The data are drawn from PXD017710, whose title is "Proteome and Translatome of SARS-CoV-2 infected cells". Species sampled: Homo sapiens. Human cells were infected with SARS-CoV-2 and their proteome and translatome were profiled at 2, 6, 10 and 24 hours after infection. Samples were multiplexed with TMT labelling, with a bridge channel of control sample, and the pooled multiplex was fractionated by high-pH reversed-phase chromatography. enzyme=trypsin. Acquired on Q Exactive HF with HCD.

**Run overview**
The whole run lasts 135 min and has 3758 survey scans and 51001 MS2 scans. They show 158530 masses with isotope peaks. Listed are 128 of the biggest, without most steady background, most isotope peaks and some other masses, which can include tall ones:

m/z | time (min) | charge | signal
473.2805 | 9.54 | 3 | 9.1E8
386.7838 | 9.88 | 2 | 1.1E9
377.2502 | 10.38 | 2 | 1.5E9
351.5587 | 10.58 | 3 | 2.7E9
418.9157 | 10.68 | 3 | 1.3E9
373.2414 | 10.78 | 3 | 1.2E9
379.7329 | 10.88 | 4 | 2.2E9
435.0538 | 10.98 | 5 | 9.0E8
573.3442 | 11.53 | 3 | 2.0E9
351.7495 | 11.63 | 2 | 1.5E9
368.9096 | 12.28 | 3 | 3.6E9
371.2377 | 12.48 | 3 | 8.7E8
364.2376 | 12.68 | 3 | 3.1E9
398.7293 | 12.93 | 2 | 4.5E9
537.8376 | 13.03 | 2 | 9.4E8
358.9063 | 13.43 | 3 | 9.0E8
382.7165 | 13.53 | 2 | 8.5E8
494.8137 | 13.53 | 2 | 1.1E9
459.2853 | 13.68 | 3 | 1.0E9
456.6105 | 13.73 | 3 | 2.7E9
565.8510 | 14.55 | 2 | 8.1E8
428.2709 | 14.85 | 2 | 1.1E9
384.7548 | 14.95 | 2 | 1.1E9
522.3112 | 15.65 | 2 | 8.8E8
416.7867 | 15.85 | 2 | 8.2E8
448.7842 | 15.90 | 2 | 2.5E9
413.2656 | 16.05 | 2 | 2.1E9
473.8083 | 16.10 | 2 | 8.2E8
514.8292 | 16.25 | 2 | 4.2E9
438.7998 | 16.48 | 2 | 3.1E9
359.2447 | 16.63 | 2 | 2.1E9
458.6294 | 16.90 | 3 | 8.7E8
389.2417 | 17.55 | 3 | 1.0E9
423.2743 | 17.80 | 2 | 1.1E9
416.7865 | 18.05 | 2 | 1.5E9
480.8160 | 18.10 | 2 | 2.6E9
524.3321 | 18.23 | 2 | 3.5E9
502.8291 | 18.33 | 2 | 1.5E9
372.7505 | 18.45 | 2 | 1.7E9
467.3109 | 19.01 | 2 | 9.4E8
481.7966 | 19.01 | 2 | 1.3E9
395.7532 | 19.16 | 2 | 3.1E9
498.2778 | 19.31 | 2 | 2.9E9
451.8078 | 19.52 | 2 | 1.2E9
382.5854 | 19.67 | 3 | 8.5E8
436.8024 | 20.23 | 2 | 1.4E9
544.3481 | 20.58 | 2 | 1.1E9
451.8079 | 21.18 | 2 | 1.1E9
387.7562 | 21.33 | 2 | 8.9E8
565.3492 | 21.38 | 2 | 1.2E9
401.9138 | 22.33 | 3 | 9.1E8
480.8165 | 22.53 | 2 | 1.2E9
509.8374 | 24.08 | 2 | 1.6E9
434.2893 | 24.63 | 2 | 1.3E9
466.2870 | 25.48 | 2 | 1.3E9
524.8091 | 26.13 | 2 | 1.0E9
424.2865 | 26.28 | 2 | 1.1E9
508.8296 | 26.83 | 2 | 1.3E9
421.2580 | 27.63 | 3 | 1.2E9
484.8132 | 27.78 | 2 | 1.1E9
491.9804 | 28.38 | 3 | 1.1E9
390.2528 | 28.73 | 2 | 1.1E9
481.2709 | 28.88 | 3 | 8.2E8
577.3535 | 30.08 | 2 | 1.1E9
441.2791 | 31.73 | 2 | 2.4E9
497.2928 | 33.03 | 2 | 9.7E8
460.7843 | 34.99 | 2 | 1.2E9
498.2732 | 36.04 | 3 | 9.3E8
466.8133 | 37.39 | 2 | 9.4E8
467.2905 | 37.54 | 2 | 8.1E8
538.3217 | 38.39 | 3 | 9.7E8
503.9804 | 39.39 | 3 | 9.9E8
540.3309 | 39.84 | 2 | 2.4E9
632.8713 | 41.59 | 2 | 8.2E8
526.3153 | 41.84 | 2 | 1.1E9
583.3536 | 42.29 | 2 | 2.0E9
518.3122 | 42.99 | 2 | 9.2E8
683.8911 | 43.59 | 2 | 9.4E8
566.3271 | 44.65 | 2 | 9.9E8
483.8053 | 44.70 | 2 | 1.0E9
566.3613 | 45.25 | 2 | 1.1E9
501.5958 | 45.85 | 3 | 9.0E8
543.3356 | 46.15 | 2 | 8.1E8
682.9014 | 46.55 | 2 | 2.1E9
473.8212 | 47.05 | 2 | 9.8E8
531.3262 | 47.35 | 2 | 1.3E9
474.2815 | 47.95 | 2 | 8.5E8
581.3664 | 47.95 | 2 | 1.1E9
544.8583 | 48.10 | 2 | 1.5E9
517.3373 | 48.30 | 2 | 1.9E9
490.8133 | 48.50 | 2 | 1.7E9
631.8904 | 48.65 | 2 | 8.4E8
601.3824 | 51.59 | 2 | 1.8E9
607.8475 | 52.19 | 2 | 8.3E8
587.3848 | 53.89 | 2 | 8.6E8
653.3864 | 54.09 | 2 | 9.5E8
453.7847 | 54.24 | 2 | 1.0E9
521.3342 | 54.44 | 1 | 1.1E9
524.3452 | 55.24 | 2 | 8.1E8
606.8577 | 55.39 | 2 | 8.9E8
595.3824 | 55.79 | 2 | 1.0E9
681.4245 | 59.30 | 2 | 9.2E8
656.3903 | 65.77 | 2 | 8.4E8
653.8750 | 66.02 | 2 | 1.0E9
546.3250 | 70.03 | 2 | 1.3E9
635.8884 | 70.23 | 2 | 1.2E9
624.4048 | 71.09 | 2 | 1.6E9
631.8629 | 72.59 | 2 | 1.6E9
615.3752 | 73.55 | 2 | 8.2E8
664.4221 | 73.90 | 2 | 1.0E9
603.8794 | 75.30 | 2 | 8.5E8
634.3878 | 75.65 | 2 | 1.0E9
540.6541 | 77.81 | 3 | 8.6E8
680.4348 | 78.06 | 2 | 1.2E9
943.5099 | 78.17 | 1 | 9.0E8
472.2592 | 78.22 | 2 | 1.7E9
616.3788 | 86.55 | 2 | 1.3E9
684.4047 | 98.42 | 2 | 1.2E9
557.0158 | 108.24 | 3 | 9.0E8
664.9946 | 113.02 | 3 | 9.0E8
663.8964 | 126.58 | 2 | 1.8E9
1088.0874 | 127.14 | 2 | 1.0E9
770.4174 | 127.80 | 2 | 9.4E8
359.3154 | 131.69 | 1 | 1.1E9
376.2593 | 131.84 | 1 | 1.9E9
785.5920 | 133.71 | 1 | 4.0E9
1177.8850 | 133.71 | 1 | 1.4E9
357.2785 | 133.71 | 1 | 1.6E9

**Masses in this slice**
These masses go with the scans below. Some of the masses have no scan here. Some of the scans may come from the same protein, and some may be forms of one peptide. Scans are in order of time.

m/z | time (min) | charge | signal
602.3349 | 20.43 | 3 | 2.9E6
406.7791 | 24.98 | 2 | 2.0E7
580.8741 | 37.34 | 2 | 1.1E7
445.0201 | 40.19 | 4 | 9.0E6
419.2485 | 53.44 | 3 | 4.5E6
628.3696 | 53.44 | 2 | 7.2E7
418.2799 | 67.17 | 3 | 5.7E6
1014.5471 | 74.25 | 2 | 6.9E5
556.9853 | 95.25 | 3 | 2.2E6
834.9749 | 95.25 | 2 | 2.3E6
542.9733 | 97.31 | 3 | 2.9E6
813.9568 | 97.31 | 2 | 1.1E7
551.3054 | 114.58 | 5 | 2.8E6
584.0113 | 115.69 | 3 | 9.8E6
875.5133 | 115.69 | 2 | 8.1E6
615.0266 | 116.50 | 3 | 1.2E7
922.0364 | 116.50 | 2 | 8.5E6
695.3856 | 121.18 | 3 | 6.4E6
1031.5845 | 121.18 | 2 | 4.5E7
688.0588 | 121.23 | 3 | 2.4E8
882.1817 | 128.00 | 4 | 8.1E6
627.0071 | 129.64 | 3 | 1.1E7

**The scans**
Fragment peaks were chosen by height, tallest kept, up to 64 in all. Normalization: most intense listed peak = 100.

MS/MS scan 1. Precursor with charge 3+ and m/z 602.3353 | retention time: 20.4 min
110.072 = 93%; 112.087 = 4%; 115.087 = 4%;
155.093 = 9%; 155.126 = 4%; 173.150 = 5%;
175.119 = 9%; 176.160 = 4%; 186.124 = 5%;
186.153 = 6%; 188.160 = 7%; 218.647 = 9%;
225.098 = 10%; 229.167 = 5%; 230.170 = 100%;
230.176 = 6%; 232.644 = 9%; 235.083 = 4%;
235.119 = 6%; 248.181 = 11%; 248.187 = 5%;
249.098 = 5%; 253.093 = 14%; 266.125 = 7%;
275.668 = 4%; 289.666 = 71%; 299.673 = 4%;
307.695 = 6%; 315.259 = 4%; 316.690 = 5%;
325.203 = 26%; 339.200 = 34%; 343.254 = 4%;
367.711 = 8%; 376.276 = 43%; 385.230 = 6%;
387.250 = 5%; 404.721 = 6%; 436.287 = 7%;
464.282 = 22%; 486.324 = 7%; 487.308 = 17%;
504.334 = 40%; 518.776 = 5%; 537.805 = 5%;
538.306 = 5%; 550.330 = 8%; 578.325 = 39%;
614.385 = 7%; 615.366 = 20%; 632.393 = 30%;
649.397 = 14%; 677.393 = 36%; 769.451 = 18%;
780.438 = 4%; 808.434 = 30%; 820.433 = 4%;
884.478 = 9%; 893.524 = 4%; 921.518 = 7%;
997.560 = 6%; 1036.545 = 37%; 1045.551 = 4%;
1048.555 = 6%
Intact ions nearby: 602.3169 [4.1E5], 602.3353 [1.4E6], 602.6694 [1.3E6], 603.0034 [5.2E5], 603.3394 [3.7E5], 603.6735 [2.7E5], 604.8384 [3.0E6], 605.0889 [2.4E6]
Matched peaks: {"376.28": "y1 +K(+229.16)", "504.33": "y2 +Q", "632.39": "y3 +Q", "769.45": "y4 +H", "385.23": "y4++", "884.48": "y5 +D", "997.56": "y6 +I", "464.28": "b2 +(+229.16)-PH", "232.64": "b2++", "578.33": "b3 +N", "289.67": "b3++", "677.39": "b4 +V", "339.20": "b4++", "808.43": "b5 +M", "404.72": "b5++", "921.52": "b6 +I", "1036.55": "b7 +D", "518.78": "b7++", "486.32": "y2-H2O", "487.31": "y2-NH3", "614.39": "y3-H2O", "615.37": "y3-NH3", "436.29": "a2", "550.33": "a3", "649.40": "a4", "780.44": "a5", "893.52": "a6", "225.10": "int. DH-CO", "253.09": "int. DH", "266.13": "int. HQ", "110.07": "imm(H)", "230.17": "whole tag"}
Best hit: (+229.16)-PHNVMIDHQQK(+229.16), probability 99%

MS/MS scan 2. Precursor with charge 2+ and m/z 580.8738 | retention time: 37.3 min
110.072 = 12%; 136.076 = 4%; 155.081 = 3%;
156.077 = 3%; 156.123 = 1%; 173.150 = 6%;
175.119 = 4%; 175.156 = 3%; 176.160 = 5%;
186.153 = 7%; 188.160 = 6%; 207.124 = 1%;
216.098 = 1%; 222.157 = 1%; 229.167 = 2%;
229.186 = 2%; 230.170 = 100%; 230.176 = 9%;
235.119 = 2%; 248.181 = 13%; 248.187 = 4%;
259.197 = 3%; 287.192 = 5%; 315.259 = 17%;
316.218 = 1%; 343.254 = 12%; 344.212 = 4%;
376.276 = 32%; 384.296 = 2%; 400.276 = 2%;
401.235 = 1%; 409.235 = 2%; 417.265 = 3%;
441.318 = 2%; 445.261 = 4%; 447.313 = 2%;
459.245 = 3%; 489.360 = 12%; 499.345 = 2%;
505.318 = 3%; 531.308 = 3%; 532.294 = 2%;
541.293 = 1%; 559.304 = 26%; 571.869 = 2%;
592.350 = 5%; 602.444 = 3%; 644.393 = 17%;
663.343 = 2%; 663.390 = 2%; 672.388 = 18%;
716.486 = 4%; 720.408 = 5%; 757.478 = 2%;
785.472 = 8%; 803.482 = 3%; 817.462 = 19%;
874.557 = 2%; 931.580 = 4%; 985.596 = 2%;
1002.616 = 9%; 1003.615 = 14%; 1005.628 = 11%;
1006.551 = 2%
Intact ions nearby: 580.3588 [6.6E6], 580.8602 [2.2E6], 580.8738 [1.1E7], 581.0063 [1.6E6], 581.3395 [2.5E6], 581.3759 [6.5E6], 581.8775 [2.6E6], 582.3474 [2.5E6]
Matched peaks: {"376.28": "y1 +K(+229.16)", "489.36": "y2 +I", "602.44": "y3 +I", "716.49": "y4 +N", "874.56": "y6 +GT", "287.19": "b1 +(+229.16)-G", "344.21": "b2 +G", "445.26": "b3 +T", "559.30": "b4 +N", "672.39": "b5 +I", "785.47": "b6 +I", "541.29": "b4-H2O", "259.20": "a1", "316.22": "a2", "417.27": "a3", "531.31": "a4", "644.39": "a5", "757.48": "a6", "571.87": "p-H2O++", "230.17": "whole tag"}
Best hit: (+229.16)-GGTNIIK(+229.16), probability 99%

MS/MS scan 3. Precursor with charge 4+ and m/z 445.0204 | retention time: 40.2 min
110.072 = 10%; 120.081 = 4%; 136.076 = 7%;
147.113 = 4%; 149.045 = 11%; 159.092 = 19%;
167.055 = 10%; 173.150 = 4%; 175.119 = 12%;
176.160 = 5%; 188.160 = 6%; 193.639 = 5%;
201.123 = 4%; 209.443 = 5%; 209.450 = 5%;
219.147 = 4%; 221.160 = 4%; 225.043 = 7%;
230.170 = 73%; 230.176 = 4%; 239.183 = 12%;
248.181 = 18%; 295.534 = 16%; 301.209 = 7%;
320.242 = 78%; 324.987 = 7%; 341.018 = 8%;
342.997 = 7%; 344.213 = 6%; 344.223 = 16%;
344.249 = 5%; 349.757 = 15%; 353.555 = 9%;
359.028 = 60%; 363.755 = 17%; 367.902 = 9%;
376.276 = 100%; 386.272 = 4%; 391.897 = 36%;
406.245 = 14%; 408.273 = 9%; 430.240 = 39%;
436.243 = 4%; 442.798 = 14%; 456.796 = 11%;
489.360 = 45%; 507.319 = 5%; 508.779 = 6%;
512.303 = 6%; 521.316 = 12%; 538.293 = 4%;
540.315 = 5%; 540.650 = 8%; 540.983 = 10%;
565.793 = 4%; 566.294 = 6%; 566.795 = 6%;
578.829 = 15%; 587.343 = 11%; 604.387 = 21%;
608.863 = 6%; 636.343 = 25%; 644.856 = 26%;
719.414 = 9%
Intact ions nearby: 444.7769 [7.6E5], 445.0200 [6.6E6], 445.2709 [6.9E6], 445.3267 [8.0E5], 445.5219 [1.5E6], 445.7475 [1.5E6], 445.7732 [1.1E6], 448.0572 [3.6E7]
Matched peaks: {"376.28": "y1 +K(+229.16)", "489.36": "y2 +L", "604.39": "y3 +D", "719.41": "y4 +D", "386.27": "b1 +(+229.16)-R", "193.64": "b1++", "353.56": "b4+++ +K(+229.16)WE", "587.34": "b5++ +D", "391.90": "b5+++", "644.86": "b6++ +D", "430.24": "b6+++", "363.76": "b2-NH3++", "456.80": "b3-NH3++", "521.32": "b4-NH3++", "578.83": "b5-NH3++", "636.34": "b6-NH3++", "159.09": "imm(W)", "230.17": "whole tag"}
Best hit: (+229.16)-RK(+229.16)WEDDLK(+229.16), probability 98%

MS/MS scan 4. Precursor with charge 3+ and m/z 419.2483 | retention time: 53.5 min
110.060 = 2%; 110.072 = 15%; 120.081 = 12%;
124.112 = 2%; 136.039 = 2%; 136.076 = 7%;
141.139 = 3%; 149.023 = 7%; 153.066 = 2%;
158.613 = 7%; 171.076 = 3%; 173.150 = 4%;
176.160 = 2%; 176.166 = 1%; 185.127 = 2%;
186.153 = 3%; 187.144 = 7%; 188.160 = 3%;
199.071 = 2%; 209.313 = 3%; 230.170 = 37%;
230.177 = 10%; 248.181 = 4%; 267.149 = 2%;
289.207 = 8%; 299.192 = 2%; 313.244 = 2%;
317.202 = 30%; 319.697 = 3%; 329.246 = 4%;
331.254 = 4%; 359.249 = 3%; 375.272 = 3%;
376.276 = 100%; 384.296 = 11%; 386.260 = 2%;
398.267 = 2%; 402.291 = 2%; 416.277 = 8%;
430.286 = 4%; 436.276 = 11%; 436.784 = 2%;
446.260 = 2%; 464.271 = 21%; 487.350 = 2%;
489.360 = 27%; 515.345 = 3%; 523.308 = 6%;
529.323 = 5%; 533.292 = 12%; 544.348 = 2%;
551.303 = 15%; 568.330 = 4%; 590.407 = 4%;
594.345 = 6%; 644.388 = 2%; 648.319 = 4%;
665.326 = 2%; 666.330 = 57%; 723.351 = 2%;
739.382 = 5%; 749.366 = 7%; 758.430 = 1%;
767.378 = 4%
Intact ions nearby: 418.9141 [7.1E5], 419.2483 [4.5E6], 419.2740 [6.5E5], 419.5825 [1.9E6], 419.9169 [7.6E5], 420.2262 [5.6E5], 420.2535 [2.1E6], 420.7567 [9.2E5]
Matched peaks: {"376.28": "y1 +K(+229.16)", "489.36": "y2 +L", "590.41": "y3 +T", "317.20": "b1 +(+229.16)-S", "464.27": "b2 +F", "551.30": "b3 +S", "666.33": "b4 +D", "767.38": "b5 +T", "359.25": "y1-NH3", "446.26": "b2-H2O", "533.29": "b3-H2O", "648.32": "b4-H2O", "749.37": "b5-H2O", "289.21": "a1", "436.28": "a2", "523.31": "a3", "739.38": "a5", "120.08": "imm(F)", "230.17": "whole tag"}
Best hit: (+229.16)-SFSDTLK(+229.16), probability 99%

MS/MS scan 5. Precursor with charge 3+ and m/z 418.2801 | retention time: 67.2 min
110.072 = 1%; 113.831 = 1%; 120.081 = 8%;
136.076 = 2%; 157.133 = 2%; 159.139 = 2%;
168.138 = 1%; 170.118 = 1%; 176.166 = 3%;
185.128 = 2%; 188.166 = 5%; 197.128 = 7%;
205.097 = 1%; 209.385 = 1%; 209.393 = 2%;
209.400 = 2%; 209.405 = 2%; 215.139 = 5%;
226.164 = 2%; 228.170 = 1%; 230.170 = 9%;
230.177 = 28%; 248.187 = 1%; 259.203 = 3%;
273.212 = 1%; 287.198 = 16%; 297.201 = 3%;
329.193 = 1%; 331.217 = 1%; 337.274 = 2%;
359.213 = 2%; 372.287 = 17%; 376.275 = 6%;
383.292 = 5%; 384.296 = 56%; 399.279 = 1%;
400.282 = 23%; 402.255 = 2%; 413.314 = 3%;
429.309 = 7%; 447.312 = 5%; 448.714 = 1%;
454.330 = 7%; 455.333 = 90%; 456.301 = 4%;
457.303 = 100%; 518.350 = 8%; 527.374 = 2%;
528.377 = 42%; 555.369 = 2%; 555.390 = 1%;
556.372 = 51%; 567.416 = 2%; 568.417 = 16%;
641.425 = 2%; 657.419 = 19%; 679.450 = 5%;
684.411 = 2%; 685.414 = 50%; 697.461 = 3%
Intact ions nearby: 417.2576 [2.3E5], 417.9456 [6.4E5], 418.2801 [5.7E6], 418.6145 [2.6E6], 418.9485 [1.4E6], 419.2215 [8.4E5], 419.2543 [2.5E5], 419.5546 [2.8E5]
Matched peaks: no assignments
Best hit: none found

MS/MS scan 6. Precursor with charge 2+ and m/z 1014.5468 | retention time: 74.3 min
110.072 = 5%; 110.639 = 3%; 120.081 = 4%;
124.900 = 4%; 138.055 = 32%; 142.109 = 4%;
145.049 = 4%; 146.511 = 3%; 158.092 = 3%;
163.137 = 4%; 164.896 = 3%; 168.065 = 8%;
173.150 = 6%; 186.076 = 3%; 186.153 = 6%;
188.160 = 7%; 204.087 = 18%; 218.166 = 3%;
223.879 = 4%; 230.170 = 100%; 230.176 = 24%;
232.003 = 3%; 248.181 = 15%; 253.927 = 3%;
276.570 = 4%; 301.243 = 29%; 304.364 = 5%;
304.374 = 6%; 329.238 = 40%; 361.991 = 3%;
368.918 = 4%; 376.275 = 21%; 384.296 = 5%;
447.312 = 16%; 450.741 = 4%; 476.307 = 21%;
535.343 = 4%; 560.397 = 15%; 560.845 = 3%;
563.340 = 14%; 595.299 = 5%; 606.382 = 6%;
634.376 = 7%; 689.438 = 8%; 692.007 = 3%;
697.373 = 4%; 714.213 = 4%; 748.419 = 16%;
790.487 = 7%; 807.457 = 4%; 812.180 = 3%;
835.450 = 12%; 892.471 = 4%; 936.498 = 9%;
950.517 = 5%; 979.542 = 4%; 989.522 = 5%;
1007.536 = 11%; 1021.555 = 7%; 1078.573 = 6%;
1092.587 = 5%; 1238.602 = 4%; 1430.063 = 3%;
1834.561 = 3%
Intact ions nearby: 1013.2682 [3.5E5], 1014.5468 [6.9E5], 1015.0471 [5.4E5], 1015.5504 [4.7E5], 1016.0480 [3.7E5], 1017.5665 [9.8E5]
Matched peaks: {"376.28": "y1 +K(+229.16)", "447.31": "y2 +A", "560.40": "y3 +L", "689.44": "y4 +E", "790.49": "y5 +T", "950.52": "y6 +C(+57.02)", "1021.56": "y7 +A", "1092.59": "y8 +A", "329.24": "b1 +(+229.16)-V", "476.31": "b2 +F", "563.34": "b3 +S", "634.38": "b4 +A", "748.42": "b5 +N", "835.45": "b6 +S", "936.50": "b7 +T", "1007.54": "b8 +A", "1078.57": "b9 +A", "1238.60": "b10 +C(+57.02)", "989.52": "b8-H2O", "301.24": "a1", "535.34": "a3", "606.38": "a4", "807.46": "a6", "979.54": "a8", "120.08": "imm(F)", "230.17": "whole tag"}
Best hit: (+229.16)-VFSANSTAAC(+57.02)TELAK(+229.16), probability 99%

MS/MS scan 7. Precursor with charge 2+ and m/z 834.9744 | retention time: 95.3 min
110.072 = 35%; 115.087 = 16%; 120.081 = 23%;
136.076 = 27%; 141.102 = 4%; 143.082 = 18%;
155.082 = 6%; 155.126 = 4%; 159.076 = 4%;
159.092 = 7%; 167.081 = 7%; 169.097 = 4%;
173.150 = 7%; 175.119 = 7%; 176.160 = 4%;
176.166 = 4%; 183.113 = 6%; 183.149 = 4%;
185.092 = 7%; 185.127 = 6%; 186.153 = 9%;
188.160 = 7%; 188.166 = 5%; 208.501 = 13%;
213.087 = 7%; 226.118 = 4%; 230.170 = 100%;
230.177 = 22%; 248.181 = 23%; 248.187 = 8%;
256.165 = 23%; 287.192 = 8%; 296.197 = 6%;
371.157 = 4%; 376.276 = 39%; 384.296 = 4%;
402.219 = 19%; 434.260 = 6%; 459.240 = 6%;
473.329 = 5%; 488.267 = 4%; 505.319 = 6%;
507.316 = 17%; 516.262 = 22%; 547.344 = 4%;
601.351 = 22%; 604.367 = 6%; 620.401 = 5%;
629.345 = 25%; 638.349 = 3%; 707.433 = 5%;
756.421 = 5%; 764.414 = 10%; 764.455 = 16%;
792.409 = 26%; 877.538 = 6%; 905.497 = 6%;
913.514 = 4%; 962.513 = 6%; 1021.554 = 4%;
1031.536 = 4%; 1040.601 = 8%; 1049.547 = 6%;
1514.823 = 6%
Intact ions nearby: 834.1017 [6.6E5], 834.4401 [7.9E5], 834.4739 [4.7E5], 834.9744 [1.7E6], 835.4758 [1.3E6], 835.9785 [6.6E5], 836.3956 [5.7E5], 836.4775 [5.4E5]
Matched peaks: {"376.28": "y1 +K(+229.16)", "507.32": "y2 +M", "620.40": "y3 +I", "707.43": "y4 +S", "764.46": "y5 +G", "877.54": "y6 +I", "1040.60": "y7 +Y", "287.19": "b1 +(+229.16)-G", "402.22": "b2 +D", "459.24": "b3 +G", "516.26": "b4 +G", "629.35": "b5 +I", "792.41": "b6 +Y", "905.50": "b7 +I", "962.51": "b8 +G", "1049.55": "b9 +S", "1031.54": "b9-H2O", "488.27": "a4", "601.35": "a5", "764.41": "a6", "1021.55": "a9", "136.08": "imm(Y)", "230.17": "whole tag"}
Best hit: (+229.16)-GDGGIYIGSIMK(+229.16), probability 99%

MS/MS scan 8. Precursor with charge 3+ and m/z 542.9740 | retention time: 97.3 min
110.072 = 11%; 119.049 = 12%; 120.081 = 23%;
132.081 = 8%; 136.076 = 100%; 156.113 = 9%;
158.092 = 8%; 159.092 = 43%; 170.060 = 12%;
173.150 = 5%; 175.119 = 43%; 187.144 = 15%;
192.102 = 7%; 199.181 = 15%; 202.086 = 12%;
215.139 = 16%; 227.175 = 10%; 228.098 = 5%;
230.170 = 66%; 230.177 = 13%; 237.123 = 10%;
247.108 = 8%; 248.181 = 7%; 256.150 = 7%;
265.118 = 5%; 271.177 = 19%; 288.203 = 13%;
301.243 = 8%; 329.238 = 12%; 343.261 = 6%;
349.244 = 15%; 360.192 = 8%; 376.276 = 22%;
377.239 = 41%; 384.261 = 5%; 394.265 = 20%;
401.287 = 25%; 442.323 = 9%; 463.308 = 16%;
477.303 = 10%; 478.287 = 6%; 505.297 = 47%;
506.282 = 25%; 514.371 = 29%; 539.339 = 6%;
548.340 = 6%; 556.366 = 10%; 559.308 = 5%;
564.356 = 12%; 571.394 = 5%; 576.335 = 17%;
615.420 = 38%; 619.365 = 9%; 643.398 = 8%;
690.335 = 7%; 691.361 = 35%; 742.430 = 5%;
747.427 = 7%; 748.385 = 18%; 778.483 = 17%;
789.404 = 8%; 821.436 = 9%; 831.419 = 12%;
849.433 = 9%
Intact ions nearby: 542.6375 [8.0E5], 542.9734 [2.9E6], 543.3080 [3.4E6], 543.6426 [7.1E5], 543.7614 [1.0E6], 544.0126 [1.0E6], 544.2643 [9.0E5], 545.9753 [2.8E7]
Matched peaks: {"175.12": "y1 +R", "288.20": "y2 +I", "401.29": "y3 +I", "514.37": "y4 +L", "615.42": "y5 +T", "778.48": "y6 +Y", "377.24": "b1 +(+229.16)-F", "505.30": "b2 +Q", "576.34": "b3 +A", "691.36": "b4 +D", "748.39": "b5 +G", "849.43": "b6 +T", "158.09": "y1-NH3", "271.18": "y2-NH3", "384.26": "y3-NH3", "559.31": "b3-NH3", "831.42": "b6-H2O", "349.24": "a1", "477.30": "a2", "548.34": "a3", "821.44": "a6", "187.14": "int. TL-CO", "199.18": "int. LI-CO", "215.14": "int. TL", "227.18": "int. LI", "237.12": "int. TY-CO", "247.11": "int. TY-H2O", "265.12": "int. TY", "120.08": "imm(F)", "136.08": "imm(Y)", "230.17": "whole tag"}
Best hit: (+229.16)-FQADGTYTLIIR, probability 99%

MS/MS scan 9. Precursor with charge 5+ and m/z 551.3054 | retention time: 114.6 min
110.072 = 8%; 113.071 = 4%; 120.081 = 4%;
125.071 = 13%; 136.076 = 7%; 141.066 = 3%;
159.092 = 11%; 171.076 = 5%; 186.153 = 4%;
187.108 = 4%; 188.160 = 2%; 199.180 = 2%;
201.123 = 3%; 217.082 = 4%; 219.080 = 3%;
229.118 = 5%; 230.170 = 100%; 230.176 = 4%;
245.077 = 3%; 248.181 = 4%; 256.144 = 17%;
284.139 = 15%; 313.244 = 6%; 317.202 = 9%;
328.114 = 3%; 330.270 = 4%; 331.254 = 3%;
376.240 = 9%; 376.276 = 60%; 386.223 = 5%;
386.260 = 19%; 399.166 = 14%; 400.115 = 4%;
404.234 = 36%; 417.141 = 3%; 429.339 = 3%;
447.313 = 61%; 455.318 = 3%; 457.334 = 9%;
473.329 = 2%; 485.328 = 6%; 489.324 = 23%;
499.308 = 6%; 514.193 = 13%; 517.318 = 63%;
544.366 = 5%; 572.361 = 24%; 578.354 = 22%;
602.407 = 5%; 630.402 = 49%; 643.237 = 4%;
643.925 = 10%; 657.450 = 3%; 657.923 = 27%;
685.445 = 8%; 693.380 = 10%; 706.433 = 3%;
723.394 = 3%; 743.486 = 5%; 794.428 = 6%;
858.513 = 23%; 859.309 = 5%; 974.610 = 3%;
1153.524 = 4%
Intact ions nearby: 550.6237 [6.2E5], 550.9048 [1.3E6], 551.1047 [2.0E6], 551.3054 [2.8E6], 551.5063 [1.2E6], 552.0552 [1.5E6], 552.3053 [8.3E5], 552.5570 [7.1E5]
Matched peaks: {"376.28": "y1 +K(+229.16)", "447.31": "y2 +A", "578.35": "y3 +M", "693.38": "y4 +D", "794.43": "y5 +T", "1153.52": "y8 +DDE", "317.20": "b1 +(+229.16)-S", "404.23": "b2 +S", "517.32": "b3 +I", "630.40": "b4 +L", "743.49": "b5 +L", "858.51": "b6 +D", "657.92": "b8++ +VK(+229.16)", "386.22": "b2-H2O", "499.31": "b3-H2O", "376.24": "a2", "489.32": "a3", "602.41": "a4", "201.12": "int. SI", "217.08": "int. TD", "229.12": "int. LD", "245.08": "int. DE", "256.14": "int. PW-CO", "284.14": "int. PW", "399.17": "int. PWD", "417.14": "int. WDD", "429.34": "int. VK(+229.16)-CO", "455.32": "int. K(+229.16)P", "457.33": "int. VK(+229.16)", "514.19": "int. PWDD", "572.36": "int. DVK(+229.16)", "643.24": "int. PWDDE", "685.45": "int. LDVK(+229.16)", "159.09": "imm(W)", "230.17": "whole tag"}
Best hit: (+229.16)-SSILLDVK(+229.16)PWDDETDMAK(+229.16) via the M+2 peak, probability 99%

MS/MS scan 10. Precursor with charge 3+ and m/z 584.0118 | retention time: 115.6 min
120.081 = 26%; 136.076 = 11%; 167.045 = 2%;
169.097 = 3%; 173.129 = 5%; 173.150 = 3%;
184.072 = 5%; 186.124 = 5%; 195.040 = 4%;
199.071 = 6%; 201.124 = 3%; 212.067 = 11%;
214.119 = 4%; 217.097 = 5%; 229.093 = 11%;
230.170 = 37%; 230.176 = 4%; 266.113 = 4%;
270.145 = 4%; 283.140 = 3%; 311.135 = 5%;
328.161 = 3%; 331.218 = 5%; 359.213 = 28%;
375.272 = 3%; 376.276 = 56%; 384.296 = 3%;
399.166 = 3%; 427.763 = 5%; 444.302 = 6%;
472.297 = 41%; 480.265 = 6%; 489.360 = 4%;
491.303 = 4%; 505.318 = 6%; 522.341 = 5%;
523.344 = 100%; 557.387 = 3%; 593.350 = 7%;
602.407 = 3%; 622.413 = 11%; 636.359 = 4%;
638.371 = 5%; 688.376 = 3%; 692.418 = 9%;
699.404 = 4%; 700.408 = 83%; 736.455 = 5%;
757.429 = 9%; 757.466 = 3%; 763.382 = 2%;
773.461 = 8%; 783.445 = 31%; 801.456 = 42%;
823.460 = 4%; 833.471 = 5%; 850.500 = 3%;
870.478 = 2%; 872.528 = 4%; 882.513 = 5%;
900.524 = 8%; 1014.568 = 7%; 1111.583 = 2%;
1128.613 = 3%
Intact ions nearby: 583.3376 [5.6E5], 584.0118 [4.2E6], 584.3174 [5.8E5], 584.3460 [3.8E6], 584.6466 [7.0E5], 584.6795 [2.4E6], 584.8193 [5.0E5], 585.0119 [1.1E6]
Matched peaks: {"376.28": "y1 +K(+229.16)", "523.34": "y2 +F", "622.41": "y3 +V", "736.46": "y4 +N", "850.50": "y5 +N", "359.21": "b1 +(+229.16)-E", "472.30": "b2 +L", "700.41": "b4 +LD", "801.46": "b5 +T", "900.52": "b6 +V", "1014.57": "b7 +N", "1128.61": "b8 +N", "833.47": "y5-NH3", "783.45": "b5-H2O", "882.51": "b6-H2O", "1111.58": "b8-NH3", "331.22": "a1", "444.30": "a2", "557.39": "a3", "773.46": "a5", "872.53": "a6", "173.13": "int. TV-CO", "186.12": "int. VN-CO", "201.12": "int. TV", "214.12": "int. VN", "229.09": "int. NN", "328.16": "int. VNN", "120.08": "imm(F)", "230.17": "whole tag"}
Best hit: (+229.16)-ELLDTVNNVFK(+229.16), probability 99%

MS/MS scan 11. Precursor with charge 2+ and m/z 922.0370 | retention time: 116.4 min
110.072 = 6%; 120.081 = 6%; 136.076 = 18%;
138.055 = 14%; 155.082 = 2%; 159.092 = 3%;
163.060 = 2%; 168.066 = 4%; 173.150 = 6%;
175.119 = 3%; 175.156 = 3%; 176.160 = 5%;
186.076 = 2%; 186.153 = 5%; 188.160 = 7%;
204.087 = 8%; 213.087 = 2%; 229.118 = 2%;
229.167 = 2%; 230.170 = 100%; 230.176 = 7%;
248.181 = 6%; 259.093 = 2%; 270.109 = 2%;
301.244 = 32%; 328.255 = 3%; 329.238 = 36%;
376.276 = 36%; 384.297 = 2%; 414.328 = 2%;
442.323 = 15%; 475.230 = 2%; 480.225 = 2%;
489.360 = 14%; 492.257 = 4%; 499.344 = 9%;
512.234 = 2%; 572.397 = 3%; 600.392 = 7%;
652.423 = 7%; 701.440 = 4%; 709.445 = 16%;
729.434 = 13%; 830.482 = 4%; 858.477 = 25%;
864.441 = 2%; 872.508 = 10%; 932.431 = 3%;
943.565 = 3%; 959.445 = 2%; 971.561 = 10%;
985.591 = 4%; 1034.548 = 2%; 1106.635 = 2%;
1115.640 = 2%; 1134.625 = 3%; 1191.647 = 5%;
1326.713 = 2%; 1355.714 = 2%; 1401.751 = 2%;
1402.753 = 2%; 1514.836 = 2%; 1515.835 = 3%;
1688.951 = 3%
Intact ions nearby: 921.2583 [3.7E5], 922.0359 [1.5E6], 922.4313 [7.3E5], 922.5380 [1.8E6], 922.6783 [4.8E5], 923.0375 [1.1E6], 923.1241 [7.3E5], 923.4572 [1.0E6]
Matched peaks: {"376.28": "y1 +K(+229.16)", "489.36": "y2 +L", "652.42": "y3 +Y", "709.45": "y4 +G", "872.51": "y5 +Y", "985.59": "y6 +L", "1401.75": "y10", "1514.84": "y11 +L", "329.24": "b1 +(+229.16)-V", "442.32": "b2 +L", "499.34": "b3 +G", "600.39": "b4 +T", "729.43": "b5 +E", "858.48": "b6 +E", "971.56": "b7 +L", "1134.63": "b8 +Y", "1191.65": "b9 +G", "1326.71": "y9-H2O", "301.24": "a1", "414.33": "a2", "572.40": "a4", "701.44": "a5", "830.48": "a6", "943.57": "a7", "1106.64": "a8", "259.09": "int. EE", "136.08": "imm(Y)", "230.17": "whole tag", "1402.75": "y10 isotope", "1515.84": "y11 isotope"}
Best hit: (+229.16)-VLGTEELYGYLK(+229.16), probability 99%

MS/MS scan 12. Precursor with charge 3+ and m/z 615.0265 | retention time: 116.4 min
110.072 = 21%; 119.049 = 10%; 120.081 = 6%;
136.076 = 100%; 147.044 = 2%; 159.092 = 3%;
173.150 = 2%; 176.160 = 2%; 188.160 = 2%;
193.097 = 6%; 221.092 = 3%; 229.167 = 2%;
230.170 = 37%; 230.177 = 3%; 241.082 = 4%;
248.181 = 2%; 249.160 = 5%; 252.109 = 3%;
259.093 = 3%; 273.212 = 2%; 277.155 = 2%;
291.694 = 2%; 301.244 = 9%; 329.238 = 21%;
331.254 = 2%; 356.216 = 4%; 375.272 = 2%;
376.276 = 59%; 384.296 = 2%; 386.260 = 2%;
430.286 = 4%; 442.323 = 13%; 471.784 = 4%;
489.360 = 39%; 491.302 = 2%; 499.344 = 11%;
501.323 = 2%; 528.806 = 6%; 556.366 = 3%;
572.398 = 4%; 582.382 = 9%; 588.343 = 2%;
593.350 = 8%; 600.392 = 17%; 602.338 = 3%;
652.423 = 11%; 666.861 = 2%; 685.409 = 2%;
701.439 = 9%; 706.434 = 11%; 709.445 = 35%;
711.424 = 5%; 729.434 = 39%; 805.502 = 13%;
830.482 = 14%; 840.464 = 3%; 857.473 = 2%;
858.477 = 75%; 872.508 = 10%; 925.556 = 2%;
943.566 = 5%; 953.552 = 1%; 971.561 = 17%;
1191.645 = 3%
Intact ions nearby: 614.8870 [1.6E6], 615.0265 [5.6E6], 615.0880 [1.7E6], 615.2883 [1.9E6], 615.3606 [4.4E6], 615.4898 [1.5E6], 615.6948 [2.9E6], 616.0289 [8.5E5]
Same neutral mass as scan 11, in a different charge state and at about the same time. Shared peaks include that scan's b6, b7, b9, y1, y2, y3, y4 and y5.
Matched peaks: {"376.28": "y1 +K(+229.16)", "489.36": "y2 +L", "652.42": "y3 +Y", "709.45": "y4 +G", "872.51": "y5 +Y", "329.24": "b1 +(+229.16)-V", "442.32": "b2 +L", "499.34": "b3 +G", "600.39": "b4 +T", "729.43": "b5 +E", "858.48": "b6 +E", "971.56": "b7 +L", "1191.65": "b9 +YG", "582.38": "b4-H2O", "711.42": "b5-H2O", "840.46": "b6-H2O", "953.55": "b7-H2O", "301.24": "a1", "572.40": "a4", "701.44": "a5", "830.48": "a6", "943.57": "a7", "193.10": "int. YG-CO", "221.09": "int. YG", "241.08": "int. EE-H2O", "249.16": "int. LY-CO", "259.09": "int. EE", "277.16": "int. LY", "136.08": "imm(Y)", "230.17": "whole tag"}
Best hit: (+229.16)-VLGTEELYGYLK(+229.16), probability 99%

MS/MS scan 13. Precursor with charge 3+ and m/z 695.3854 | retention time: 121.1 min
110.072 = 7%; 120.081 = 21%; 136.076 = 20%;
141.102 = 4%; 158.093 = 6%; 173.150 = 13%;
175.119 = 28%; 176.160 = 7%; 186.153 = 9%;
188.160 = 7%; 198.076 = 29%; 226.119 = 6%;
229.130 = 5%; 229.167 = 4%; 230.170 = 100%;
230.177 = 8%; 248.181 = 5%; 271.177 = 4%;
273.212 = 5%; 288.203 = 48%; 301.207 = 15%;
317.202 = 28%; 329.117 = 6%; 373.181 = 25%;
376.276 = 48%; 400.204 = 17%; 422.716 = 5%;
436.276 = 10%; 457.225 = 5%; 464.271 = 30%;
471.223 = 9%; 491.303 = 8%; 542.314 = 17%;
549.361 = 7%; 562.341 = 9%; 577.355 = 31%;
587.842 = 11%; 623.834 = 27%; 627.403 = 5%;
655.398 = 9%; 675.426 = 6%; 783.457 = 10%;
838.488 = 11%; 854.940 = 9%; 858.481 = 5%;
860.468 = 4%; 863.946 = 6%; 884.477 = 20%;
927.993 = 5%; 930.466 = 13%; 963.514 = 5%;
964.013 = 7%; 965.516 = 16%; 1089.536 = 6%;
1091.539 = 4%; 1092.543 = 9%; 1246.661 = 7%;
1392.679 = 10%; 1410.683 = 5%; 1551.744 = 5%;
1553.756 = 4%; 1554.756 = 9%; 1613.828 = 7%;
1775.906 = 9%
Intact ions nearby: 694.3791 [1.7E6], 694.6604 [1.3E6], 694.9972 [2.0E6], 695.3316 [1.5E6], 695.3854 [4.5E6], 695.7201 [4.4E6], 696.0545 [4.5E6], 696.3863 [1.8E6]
Matched peaks: {"376.28": "y1 +K(+229.16)", "491.30": "y2 +D", "562.34": "y3 +A", "675.43": "y4 +L", "838.49": "y5 +Y", "1089.54": "y7 +ND(+21.98)", "884.48": "y14++", "317.20": "b1 +(+229.16)-S", "542.31": "b4 +PAG", "655.40": "b5 +L", "783.46": "b6 +Q", "1246.66": "b10", "627.40": "a5", "226.12": "int. PAG", "136.08": "imm(Y)", "230.17": "whole tag"}
Best hit: (+229.16)-SPAGLQVLNDYLADK(+229.16) with a sodium ion in place of a proton (+21.982 Da) (unlocalised), probability 90%

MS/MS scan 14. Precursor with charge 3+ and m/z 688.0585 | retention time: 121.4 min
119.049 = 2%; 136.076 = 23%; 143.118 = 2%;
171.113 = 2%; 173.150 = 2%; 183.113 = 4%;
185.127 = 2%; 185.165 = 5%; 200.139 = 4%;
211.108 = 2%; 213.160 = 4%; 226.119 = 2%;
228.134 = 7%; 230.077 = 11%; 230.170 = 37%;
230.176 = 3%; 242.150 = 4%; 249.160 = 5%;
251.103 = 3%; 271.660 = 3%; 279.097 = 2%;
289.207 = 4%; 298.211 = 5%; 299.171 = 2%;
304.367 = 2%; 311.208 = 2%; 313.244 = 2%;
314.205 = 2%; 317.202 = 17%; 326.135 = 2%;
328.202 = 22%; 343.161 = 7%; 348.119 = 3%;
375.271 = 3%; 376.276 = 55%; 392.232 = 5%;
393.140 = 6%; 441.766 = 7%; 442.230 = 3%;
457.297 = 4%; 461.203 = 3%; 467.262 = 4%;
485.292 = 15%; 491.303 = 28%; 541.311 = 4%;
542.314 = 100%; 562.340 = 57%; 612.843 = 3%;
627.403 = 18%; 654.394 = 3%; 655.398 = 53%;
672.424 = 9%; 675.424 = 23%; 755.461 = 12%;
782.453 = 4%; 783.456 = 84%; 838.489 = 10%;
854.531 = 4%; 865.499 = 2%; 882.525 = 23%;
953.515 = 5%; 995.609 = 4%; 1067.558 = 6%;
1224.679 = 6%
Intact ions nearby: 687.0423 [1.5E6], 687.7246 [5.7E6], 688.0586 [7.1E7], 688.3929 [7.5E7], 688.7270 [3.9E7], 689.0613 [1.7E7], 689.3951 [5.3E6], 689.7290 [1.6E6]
Compared with scan 13, the neutral mass is about 21.98 Da lighter. Recurring here: scan 13's b4, b5, b6, y1, y2, y3, y4 and y5. Shifted by that mass: that scan's b10 to 1224.68, y7 to 1067.56.
Matched peaks: {"376.28": "y1 +K(+229.16)", "491.30": "y2 +D", "562.34": "y3 +A", "675.42": "y4 +L", "838.49": "y5 +Y", "953.52": "y6 +D", "1067.56": "y7 +N", "317.20": "b1 +(+229.16)-S", "485.29": "b3 +PA", "542.31": "b4 +G", "655.40": "b5 +L", "783.46": "b6 +Q", "882.53": "b7 +V", "995.61": "b8 +L", "1224.68": "b10 +ND", "865.50": "b7-NH3", "289.21": "a1", "457.30": "a3", "627.40": "a5", "755.46": "a6", "854.53": "a7", "143.12": "int. GL-CO", "171.11": "int. GL", "185.13": "int. LA", "185.17": "int. VL-CO", "200.14": "int. QV-CO", "213.16": "int. VL", "226.12": "int. PAG", "228.13": "int. QV", "230.08": "int. ND", "242.15": "int. LQ", "251.10": "int. DY-CO", "279.10": "int. DY", "299.17": "int. GLQ", "343.16": "int. LND", "393.14": "int. NDY", "442.23": "int. VLND", "467.26": "int. PAGLQ", "136.08": "imm(Y)", "230.17": "whole tag"}
Best hit: (+229.16)-SPAGLQVLNDYLADK(+229.16), probability 99%

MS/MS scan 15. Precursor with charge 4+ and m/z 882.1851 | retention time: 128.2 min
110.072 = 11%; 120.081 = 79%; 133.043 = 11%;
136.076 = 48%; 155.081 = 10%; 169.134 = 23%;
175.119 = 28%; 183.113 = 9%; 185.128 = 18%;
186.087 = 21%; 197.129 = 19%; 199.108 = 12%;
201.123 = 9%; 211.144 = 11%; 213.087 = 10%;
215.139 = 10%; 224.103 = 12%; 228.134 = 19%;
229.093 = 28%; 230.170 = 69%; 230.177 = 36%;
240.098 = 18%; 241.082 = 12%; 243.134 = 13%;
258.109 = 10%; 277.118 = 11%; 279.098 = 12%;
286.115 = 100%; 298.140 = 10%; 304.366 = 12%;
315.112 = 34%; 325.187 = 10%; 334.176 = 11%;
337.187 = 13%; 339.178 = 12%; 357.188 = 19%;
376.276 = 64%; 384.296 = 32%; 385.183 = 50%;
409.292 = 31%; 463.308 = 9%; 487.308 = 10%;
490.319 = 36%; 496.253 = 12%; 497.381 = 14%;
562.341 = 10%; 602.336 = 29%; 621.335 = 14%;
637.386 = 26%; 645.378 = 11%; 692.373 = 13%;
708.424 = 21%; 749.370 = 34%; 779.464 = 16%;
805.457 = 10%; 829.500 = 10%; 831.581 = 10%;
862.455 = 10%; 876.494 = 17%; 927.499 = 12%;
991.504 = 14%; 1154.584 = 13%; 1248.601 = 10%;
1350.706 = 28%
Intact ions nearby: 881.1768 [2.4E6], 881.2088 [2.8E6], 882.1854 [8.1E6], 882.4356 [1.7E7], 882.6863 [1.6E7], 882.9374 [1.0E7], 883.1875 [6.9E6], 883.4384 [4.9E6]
Matched peaks: {"376.28": "y1 +K(+229.16)", "490.32": "y2 +N", "637.39": "y3 +F", "708.42": "y4 +A", "779.46": "y5 +A", "487.31": "b3 +(+229.16)-VGT", "602.34": "b4 +D", "749.37": "b5 +M(+15.99)", "862.46": "b6 +L", "991.50": "b7 +E", "1248.60": "b9 +EQ", "927.50": "b7-CH4SO", "120.08": "imm(F)", "136.08": "imm(Y)", "230.17": "whole tag"}
Best hit: (+229.16)-VGTDM(+15.99)LEEQITAFEDYVQSMDVAAFNK(+229.16), probability 90%

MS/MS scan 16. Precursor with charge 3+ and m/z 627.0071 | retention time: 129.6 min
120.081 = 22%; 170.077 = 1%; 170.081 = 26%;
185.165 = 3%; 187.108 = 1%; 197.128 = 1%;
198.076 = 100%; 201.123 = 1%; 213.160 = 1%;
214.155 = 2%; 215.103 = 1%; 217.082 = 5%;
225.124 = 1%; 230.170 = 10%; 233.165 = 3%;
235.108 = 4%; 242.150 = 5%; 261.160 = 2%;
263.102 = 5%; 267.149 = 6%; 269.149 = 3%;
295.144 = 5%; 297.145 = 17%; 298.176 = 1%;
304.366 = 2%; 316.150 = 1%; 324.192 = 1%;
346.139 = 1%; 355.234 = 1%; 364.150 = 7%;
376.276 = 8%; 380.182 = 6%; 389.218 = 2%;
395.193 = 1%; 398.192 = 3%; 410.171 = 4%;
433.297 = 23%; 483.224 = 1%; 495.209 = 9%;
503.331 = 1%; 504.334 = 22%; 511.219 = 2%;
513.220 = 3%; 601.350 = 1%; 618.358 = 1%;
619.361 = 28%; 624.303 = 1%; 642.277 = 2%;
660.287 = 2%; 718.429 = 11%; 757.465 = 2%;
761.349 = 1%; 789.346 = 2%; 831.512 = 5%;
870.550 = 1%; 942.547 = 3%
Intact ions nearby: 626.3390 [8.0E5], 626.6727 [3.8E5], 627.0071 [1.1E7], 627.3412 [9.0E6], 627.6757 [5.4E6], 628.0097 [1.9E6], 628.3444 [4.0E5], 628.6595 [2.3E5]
Matched peaks: no assignments
Best hit: no reliable match

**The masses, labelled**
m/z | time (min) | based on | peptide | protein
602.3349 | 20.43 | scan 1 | (+229.16)-PHNVMIDHQQK(+229.16) | CSNK2A2
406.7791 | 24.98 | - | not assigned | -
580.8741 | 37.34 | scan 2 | (+229.16)-GGTNIIK(+229.16) | CSNK2A2
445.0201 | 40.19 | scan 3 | (+229.16)-RK(+229.16)WEDDLK(+229.16) | PPP1R12A
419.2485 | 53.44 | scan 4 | (+229.16)-SFSDTLK(+229.16) | PDCD10
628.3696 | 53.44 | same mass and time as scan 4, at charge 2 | (+229.16)-SFSDTLK(+229.16) | PDCD10
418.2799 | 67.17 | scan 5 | not assigned | -
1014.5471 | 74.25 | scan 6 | (+229.16)-VFSANSTAAC(+57.02)TELAK(+229.16) | PRPSAP1
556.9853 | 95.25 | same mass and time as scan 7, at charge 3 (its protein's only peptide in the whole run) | (+229.16)-GDGGIYIGSIMK(+229.16) | DVL2 (or a close relative) (rests on one peptide)
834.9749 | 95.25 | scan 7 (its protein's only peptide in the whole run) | (+229.16)-GDGGIYIGSIMK(+229.16) | DVL2 (or a close relative) (rests on one peptide)
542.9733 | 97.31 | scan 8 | (+229.16)-FQADGTYTLIIR | PSMD3
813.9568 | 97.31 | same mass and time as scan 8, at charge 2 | (+229.16)-FQADGTYTLIIR | PSMD3
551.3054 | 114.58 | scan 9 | (+229.16)-SSILLDVK(+229.16)PWDDETDMAK(+229.16) via the M+2 peak | EEF1B2
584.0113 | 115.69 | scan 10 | (+229.16)-ELLDTVNNVFK(+229.16) | PDCD10
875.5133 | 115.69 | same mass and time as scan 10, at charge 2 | (+229.16)-ELLDTVNNVFK(+229.16) | PDCD10
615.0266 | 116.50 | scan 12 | (+229.16)-VLGTEELYGYLK(+229.16) | CSNK2A2
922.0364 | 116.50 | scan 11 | (+229.16)-VLGTEELYGYLK(+229.16) | CSNK2A2
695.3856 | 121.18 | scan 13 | (+229.16)-SPAGLQVLNDYLADK(+229.16), carrying a sodium ion in place of a proton (+21.982 Da) at an undetermined site | EEF1B2
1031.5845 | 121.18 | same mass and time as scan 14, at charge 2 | (+229.16)-SPAGLQVLNDYLADK(+229.16) | EEF1B2
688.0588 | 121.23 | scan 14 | (+229.16)-SPAGLQVLNDYLADK(+229.16) | EEF1B2
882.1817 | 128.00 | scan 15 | (+229.16)-VGTDM(+15.99)LEEQITAFEDYVQSMDVAAFNK(+229.16) | EEF1B2
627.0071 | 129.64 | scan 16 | not assigned | -

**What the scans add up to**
- Scans 1, 2, 11 and 12: 3 peptides of Casein kinase II subunit alpha' (CSNK2A2, P19784). These scans cover residues 91-97, 160-170 and 249-260 of its 350 residues.
- Scans 4 and 10: 2 peptides of Programmed cell death protein 10 (PDCD10, Q9BUL8). These scans cover residues 140-150 and 173-179 of its 212 residues.
- Scans 9, 13, 14 and 15: 3 peptides of Elongation factor 1-beta (EEF1B2, P24534). These scans cover residues 8-22, 140-157 and 198-224 of its 225 residues.